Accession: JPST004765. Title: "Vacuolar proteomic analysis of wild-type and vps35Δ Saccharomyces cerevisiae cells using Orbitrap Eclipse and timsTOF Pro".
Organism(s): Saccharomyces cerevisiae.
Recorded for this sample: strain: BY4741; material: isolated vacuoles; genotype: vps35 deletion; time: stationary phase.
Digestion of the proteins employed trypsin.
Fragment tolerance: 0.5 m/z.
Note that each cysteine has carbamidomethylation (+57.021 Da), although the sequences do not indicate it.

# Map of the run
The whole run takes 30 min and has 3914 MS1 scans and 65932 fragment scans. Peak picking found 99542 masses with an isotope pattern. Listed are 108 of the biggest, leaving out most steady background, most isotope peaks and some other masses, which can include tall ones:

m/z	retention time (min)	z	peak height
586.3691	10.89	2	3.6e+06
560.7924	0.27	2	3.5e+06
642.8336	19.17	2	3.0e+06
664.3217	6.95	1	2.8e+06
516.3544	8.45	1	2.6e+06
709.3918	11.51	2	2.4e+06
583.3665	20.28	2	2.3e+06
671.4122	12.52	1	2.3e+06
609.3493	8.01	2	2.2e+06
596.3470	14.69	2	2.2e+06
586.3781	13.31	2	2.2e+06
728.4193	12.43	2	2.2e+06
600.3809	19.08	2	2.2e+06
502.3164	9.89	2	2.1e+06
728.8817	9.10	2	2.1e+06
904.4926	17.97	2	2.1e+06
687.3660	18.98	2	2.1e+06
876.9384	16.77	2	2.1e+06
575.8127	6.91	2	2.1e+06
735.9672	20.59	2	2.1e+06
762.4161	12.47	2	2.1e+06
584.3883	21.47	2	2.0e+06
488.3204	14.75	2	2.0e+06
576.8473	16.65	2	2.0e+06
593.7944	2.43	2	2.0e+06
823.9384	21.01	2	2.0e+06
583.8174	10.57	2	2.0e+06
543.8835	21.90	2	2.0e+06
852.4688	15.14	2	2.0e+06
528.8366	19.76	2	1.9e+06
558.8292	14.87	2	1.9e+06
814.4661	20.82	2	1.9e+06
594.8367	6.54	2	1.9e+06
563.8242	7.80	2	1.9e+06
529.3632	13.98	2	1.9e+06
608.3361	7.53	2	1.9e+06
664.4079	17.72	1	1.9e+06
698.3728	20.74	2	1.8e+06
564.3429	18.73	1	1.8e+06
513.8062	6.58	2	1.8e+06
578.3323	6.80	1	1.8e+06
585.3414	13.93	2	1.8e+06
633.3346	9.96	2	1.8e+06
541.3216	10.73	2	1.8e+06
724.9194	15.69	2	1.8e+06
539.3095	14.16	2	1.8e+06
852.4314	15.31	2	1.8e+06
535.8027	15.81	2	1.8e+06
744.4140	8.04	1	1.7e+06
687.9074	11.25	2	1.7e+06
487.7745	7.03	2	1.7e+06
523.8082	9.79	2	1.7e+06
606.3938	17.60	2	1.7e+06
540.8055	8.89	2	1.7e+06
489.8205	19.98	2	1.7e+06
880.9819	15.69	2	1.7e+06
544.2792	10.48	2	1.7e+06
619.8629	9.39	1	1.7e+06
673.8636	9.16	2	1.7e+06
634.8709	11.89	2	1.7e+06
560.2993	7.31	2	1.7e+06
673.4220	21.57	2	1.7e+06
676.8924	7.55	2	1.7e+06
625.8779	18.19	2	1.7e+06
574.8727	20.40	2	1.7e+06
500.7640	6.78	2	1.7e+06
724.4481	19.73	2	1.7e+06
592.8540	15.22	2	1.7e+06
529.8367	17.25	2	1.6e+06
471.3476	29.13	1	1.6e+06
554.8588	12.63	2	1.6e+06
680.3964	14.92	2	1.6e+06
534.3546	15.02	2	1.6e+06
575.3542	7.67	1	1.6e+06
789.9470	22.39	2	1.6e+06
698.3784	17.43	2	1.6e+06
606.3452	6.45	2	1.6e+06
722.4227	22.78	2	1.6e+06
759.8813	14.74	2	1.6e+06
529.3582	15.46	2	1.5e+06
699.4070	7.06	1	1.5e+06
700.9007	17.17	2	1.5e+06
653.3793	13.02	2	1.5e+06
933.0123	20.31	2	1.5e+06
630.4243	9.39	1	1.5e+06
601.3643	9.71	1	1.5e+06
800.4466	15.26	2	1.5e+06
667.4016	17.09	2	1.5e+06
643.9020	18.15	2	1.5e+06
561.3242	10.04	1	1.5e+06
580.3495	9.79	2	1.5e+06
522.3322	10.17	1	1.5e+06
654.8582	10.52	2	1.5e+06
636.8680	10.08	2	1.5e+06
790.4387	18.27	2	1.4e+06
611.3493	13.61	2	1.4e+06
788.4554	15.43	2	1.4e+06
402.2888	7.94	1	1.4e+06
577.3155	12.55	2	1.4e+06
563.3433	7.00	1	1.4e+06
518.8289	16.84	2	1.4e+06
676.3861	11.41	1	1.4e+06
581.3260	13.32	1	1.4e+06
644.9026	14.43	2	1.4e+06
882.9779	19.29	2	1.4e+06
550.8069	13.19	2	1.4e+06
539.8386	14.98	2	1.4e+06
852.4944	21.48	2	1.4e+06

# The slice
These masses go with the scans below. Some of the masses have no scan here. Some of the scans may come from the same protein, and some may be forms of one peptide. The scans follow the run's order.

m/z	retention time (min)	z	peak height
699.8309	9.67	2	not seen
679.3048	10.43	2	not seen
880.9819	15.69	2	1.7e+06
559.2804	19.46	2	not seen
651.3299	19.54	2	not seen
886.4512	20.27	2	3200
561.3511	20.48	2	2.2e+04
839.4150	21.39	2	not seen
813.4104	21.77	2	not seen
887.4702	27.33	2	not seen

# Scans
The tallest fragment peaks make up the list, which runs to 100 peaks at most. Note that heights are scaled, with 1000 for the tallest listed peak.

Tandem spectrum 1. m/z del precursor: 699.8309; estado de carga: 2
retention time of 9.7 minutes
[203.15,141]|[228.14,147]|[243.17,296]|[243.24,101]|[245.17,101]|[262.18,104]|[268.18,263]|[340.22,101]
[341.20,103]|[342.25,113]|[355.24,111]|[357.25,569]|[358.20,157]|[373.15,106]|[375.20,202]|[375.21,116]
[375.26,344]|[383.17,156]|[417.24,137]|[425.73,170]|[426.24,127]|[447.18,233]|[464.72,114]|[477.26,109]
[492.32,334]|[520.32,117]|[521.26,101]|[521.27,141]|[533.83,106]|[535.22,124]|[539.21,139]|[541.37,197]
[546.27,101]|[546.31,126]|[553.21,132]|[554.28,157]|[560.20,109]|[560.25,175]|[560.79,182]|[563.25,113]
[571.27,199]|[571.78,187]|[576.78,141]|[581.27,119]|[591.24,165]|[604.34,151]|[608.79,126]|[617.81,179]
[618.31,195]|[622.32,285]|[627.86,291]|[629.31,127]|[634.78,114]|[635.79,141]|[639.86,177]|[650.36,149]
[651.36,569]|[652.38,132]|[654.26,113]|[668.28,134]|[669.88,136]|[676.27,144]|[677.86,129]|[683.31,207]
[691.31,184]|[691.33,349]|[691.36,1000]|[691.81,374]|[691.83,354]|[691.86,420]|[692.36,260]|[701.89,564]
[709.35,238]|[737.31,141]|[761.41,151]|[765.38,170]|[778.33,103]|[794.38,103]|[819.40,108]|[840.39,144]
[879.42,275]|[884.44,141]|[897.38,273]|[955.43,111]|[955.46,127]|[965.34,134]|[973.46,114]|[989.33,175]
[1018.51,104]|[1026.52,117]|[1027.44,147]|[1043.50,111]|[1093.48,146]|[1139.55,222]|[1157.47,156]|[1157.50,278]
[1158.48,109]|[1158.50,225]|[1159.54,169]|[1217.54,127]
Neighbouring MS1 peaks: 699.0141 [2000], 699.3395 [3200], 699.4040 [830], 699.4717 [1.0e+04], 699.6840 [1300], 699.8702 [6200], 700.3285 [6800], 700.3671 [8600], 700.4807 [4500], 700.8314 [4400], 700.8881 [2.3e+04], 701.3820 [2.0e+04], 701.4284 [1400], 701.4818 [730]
Leading candidate: KIDYNCTEIDK
Confidence: confident
Fragment ions:
ion	m/z
y2	262.18
y3	375.26
y6	765.38
y7	879.42
y9	1157.50
b3	357.25
b4	520.32
b6	794.38
y2-17	245.17
b3-17	340.22
a4	492.32
prec-18(2+)	691.33
prec-17(2+)	691.81
y9 iso1	1158.48

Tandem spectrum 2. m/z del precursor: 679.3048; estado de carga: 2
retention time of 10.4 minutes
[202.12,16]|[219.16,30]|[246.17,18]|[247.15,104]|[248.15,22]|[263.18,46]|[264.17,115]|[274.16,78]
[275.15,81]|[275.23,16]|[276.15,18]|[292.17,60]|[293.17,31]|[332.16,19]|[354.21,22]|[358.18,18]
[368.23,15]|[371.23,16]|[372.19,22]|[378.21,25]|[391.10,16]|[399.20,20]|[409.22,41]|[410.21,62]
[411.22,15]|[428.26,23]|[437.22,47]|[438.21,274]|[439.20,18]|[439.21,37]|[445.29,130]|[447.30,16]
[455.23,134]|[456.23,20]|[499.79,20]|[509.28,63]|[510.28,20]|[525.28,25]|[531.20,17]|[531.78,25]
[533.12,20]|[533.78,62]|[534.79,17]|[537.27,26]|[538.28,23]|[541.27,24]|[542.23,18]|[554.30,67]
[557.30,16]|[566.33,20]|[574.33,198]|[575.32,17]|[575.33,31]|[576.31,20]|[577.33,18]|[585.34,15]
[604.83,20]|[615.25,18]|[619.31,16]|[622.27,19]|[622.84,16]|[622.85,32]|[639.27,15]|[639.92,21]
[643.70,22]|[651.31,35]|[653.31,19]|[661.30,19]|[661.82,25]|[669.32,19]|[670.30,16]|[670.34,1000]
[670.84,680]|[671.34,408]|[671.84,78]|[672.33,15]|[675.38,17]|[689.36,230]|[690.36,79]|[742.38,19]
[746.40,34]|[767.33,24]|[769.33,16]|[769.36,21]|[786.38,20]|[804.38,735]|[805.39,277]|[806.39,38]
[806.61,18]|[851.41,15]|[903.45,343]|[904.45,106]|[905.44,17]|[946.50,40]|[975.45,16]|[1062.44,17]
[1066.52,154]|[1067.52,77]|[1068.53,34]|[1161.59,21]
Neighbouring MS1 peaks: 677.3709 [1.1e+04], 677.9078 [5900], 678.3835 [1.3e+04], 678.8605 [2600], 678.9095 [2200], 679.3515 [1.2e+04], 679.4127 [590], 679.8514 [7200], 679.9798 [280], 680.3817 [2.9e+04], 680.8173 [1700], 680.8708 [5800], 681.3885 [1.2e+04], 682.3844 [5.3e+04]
Leading candidate: QYYVDDEGNVR
Confidence: confident
Fragment ions:
ion	m/z
y4	445.29
y5	574.33
y6	689.36
y7	804.38
y8	903.45
y9	1066.52
y9(2+)	533.78
b2	292.17
b3	455.23
b4	554.30
y4-17	428.26
y7-18	786.38
b2-17	275.15
b3-18	437.22
b3-17	438.21
b4-17	537.27
b5-18	651.31
b6-17	767.33
a2	264.17
prec-18(2+)	670.34
b3-17 iso1	439.20
b3 iso1	456.23
y5 iso1	575.32
y6 iso1	690.36
y7 iso1	805.39
y8 iso1	904.45

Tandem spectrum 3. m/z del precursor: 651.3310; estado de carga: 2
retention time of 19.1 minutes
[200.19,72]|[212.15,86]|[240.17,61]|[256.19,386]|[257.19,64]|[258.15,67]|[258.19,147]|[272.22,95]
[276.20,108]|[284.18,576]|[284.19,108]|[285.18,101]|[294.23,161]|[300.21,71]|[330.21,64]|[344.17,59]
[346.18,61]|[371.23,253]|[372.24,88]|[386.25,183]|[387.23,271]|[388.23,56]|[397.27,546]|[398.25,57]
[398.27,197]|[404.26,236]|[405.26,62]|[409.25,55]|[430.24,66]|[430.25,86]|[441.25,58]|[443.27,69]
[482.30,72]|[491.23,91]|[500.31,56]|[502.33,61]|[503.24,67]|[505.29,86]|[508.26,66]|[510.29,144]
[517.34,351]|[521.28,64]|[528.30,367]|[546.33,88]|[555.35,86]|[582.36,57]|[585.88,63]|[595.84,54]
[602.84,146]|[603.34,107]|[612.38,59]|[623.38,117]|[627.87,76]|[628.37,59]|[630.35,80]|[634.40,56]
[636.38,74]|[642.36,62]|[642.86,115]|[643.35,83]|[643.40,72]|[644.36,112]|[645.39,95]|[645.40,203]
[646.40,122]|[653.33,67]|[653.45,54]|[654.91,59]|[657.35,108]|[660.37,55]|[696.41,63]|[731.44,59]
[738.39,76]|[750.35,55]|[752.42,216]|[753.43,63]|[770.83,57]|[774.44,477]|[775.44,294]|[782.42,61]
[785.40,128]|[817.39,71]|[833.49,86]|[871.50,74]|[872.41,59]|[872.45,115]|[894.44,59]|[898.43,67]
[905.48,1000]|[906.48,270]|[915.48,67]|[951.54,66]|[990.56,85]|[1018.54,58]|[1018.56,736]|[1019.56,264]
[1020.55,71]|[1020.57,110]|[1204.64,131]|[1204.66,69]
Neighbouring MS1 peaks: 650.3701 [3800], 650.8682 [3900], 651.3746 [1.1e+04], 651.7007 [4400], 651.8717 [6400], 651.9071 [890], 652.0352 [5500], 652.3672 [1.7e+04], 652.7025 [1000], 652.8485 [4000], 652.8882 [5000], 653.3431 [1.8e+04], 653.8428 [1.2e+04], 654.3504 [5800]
Leading candidate: PWLMEQLQEK
Confidence: confident
Fragment ions:
ion	m/z
y2	276.20
y3	404.26
y4	517.34
y5	645.40
y6	774.44
y7	905.48
y8	1018.56
y9	1204.64
y9(2+)	602.84
b2	284.18
b3	397.27
b4	528.30
b5	657.35
b6	785.40
b7	898.43
y2-18	258.19
y3-18	386.25
y3-17	387.23
y5-17	628.37
b4-18	510.29
a2	256.19
prec-18(2+)	642.36
y3-17 iso1	388.23
b3 iso1	398.25
y3 iso1	405.26
y6 iso1	775.44
y7 iso1	906.48
y8 iso1	1019.56

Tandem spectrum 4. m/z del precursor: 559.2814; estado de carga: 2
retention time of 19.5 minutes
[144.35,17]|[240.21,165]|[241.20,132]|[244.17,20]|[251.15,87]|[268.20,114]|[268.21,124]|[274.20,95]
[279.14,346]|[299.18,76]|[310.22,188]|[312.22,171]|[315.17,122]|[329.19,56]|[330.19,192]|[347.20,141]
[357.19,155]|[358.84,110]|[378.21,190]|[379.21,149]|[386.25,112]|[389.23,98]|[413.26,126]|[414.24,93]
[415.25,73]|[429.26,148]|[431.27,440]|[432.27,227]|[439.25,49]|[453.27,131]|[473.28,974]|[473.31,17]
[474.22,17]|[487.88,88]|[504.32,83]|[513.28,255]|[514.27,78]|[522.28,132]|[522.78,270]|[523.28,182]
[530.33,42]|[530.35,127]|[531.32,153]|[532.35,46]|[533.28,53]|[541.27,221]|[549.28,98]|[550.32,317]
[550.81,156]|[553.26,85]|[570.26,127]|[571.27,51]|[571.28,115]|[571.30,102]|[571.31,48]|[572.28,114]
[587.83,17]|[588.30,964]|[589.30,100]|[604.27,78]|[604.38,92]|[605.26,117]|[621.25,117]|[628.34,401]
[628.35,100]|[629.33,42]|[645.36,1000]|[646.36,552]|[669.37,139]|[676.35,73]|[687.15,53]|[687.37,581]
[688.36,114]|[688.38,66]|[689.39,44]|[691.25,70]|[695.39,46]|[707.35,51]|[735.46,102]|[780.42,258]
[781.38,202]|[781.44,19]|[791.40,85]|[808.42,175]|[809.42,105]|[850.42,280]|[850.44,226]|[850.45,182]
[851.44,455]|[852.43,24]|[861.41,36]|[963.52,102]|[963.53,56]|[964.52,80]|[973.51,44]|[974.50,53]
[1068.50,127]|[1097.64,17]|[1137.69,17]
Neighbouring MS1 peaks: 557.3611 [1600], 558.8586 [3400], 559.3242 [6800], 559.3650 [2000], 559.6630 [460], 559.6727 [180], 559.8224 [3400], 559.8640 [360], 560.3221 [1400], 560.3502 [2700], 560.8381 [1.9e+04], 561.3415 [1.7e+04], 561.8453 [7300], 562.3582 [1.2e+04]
Leading candidate: unassigned

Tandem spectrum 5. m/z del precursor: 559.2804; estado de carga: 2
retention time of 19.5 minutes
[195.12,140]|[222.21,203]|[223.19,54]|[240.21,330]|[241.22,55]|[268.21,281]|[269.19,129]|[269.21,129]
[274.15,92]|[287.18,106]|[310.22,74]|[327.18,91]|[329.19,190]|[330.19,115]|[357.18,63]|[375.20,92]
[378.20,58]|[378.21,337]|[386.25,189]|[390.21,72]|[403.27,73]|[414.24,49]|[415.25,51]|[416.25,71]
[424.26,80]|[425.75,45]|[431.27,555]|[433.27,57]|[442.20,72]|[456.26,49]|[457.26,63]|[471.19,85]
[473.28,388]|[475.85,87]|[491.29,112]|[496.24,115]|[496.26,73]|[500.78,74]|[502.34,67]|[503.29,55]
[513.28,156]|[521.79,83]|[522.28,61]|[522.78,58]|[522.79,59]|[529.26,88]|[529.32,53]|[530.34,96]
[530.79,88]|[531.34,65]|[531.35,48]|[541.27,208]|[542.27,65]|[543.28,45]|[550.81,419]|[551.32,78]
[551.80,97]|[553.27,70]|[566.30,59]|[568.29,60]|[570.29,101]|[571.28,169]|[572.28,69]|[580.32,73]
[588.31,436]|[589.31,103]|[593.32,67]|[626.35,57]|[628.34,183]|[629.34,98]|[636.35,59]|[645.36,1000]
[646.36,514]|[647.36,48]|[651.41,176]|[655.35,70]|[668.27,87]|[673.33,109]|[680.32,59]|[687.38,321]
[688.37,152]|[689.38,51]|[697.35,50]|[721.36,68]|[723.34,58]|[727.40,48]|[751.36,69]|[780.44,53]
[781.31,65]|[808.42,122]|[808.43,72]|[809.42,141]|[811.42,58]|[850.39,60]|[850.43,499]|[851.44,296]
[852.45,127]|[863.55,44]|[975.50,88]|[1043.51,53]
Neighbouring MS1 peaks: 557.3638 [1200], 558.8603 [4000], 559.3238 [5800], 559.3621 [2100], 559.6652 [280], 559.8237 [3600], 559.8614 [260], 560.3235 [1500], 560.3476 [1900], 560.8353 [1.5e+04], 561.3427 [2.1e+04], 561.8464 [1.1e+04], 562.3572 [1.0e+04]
Leading candidate: VIFLGDYAYG
Confidence: unlikely
Fragment ions:
ion	m/z
y3	310.22
y4	473.28
y5	588.31
y6	645.36
b5	530.34
b7	808.42
y5-18	570.29
b2-18	195.12
y5 iso1	589.31
y6 iso1	646.36

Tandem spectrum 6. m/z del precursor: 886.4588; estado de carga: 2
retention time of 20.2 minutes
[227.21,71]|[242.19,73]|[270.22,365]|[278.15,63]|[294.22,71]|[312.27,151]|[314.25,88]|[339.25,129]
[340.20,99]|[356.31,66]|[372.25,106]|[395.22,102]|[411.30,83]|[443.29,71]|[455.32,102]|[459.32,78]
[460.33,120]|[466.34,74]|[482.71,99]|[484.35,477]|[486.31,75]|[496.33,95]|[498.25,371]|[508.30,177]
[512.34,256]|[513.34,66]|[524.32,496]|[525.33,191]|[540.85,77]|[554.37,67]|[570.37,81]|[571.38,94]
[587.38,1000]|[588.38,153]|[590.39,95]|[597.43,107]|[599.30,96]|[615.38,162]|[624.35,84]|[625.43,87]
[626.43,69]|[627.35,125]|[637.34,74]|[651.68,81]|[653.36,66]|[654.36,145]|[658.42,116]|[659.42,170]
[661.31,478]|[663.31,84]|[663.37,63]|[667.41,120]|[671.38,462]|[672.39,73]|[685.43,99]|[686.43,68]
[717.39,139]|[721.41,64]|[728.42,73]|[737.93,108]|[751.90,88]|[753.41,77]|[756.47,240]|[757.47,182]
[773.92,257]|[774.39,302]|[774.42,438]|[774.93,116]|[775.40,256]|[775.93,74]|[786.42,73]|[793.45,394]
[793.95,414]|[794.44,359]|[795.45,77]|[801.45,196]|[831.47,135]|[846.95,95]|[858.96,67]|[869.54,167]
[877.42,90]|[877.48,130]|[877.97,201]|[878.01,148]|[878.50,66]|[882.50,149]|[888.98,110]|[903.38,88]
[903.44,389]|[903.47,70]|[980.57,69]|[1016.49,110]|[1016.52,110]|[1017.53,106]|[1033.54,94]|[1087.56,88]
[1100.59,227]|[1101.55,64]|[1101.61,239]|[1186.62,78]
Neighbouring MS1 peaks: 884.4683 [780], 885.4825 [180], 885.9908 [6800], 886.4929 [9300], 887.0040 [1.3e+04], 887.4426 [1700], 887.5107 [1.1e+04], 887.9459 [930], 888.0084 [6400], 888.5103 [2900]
Leading candidate: VAVLTSNALEIYCYR
Confidence: confident
Fragment ions:
ion	m/z
y3	498.25
y4	661.31
y5	774.42
y6	903.44
y7	1016.49
y8	1087.56
y12(2+)	751.90
y13(2+)	801.45
b3	270.22
b5	484.35
b6	571.38
b7	685.43
b8	756.47
b9	869.54
b5-18	466.34
b6-17	554.37
b7-18	667.41
b10-18	980.57
a3	242.19
a8	728.42
prec-18(2+)	877.48

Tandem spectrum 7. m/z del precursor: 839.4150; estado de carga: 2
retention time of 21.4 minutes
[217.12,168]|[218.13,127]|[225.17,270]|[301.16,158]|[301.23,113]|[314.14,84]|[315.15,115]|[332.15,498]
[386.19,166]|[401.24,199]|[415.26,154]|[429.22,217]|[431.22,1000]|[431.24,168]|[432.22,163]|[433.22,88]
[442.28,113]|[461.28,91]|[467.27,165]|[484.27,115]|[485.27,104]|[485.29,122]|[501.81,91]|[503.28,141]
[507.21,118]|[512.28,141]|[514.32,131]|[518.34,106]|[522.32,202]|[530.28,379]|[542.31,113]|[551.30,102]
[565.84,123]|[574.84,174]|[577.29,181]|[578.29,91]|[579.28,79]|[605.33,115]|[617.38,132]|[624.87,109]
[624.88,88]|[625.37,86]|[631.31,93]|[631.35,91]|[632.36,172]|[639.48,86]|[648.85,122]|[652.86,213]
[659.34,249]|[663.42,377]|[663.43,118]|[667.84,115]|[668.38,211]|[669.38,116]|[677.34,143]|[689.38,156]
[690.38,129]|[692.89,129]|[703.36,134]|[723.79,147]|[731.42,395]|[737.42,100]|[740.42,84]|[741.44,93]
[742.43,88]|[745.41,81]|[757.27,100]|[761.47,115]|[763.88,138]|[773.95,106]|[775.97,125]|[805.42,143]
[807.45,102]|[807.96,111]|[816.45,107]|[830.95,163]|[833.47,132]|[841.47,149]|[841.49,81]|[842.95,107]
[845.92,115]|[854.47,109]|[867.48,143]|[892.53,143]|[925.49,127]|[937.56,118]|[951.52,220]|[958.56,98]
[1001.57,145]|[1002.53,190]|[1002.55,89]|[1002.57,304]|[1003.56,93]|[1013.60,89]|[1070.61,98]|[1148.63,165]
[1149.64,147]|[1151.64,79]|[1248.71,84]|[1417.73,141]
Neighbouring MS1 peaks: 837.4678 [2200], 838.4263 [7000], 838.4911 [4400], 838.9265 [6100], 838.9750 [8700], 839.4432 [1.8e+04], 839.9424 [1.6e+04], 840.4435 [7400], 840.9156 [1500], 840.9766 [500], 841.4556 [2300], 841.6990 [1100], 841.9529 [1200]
Leading candidate: DTDVVFPVHFLM[+15.9949]NK
Confidence: confident
Fragment ions:
ion	m/z
y5	668.38
y6	805.42
y8	1001.57
y9	1148.63
y9(2+)	574.84
y12(2+)	731.42
b2	217.12
b3	332.15
b4	431.22
b5	530.28
b6	677.34
b12	1417.73
y4-18	503.28
b3-18	314.14
b5-18	512.28
b6-18	659.34
y5 iso1	669.38
y9 iso1	1149.64

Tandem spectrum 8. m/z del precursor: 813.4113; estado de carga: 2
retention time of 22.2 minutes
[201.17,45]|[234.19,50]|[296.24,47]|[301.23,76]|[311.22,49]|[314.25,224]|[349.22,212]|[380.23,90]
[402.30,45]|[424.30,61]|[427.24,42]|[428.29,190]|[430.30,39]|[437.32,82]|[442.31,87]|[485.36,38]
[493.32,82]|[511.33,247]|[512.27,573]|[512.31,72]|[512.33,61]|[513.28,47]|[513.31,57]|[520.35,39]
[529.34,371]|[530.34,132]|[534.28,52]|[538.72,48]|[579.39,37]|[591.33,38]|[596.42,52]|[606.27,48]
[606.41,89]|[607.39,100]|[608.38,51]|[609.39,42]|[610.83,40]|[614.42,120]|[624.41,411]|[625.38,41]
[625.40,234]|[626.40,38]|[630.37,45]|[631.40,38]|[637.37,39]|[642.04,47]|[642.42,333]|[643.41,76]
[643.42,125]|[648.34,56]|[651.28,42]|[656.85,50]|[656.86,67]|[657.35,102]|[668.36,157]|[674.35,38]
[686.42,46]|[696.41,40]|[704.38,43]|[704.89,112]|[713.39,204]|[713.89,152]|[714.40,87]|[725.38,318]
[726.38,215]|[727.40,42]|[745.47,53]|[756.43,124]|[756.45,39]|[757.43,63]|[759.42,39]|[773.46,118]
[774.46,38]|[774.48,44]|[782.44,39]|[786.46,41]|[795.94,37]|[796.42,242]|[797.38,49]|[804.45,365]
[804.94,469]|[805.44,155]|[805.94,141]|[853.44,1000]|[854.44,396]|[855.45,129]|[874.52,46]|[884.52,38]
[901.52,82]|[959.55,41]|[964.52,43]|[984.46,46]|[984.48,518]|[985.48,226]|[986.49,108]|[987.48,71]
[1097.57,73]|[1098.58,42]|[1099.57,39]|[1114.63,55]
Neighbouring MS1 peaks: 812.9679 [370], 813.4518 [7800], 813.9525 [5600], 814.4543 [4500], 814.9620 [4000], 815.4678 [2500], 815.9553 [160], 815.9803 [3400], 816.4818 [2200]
Leading candidate: SLLNTLMGAGGVYDSK
Confidence: confident
Fragment ions:
ion	m/z
y2	234.19
y3	349.22
y4	512.27
y6	668.36
y7	725.38
y8	796.42
y9	853.44
y10	984.48
y14(2+)	713.39
b2	201.17
b3	314.25
b4	428.29
b5	529.34
b6	642.42
b7	773.46
b9	901.52
b12	1114.63
b3-18	296.24
b5-18	511.33
b6-18	624.41
b7-17	756.43
b9-17	884.52
a6	614.42
a7	745.47
prec-18(2+)	804.45
b5 iso1	530.34
b6 iso1	643.41
b7 iso1	774.46
y8 iso1	797.38
y9 iso1	854.44
y10 iso1	985.48

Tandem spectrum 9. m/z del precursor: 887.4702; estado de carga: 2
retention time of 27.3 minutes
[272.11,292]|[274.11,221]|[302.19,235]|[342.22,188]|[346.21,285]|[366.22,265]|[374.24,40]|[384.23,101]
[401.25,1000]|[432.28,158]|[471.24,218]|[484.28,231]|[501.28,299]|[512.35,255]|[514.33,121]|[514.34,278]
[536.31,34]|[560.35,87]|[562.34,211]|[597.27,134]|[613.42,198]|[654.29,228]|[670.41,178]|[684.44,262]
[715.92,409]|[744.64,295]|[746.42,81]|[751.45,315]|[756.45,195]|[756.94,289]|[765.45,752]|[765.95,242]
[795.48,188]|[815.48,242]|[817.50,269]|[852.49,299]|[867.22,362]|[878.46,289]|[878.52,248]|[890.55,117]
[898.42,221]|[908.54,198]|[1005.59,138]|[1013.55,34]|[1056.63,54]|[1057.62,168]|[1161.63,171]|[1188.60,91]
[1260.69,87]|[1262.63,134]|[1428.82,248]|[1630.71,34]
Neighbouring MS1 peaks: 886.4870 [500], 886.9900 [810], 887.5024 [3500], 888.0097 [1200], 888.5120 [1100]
Leading candidate: PFTPFQQLMAVLPER
Confidence: confident
Fragment ions:
ion	m/z
y3	401.25
y4	514.34
y5	613.42
y6	684.44
y7	815.48
y9	1056.63
y12	1428.82
y13(2+)	765.45
b3	346.21
b10	1161.63
b11	1260.69
y3-17	384.23
y13-18(2+)	756.45
a5	562.34
prec-18(2+)	878.46

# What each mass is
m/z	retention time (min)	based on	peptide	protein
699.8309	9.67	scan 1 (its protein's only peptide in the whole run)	KIDYNCTEIDK	HST1 (rests on one peptide)
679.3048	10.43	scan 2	QYYVDDEGNVR	FOB1
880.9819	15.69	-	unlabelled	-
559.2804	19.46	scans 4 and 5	VIFLGDYAYG (only a guess)	XRN1, if the peptide is right
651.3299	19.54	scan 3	PWLMEQLQEK	XRN1
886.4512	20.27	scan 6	VAVLTSNALEIYCYR	NUP157
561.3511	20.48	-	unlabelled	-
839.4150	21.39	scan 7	DTDVVFPVHFLM[+15.9949]NK	NUP157
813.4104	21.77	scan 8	SLLNTLMGAGGVYDSK	NUP157
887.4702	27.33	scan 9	PFTPFQQLMAVLPER	XRN1

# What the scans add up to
- Scans 3 and 9: 2 peptides of 5'-3' exoribonuclease 1 (XRN1, P22147). These scans cover residues 396-405 and 585-599 of its 1528 residues. Scan 5 may belong here too.
- Scans 6, 7 and 8: 3 peptides of Nucleoporin NUP157 (NUP157, P40064). These scans cover residues 601-615, 824-839 and 1278-1291 of its 1391 residues.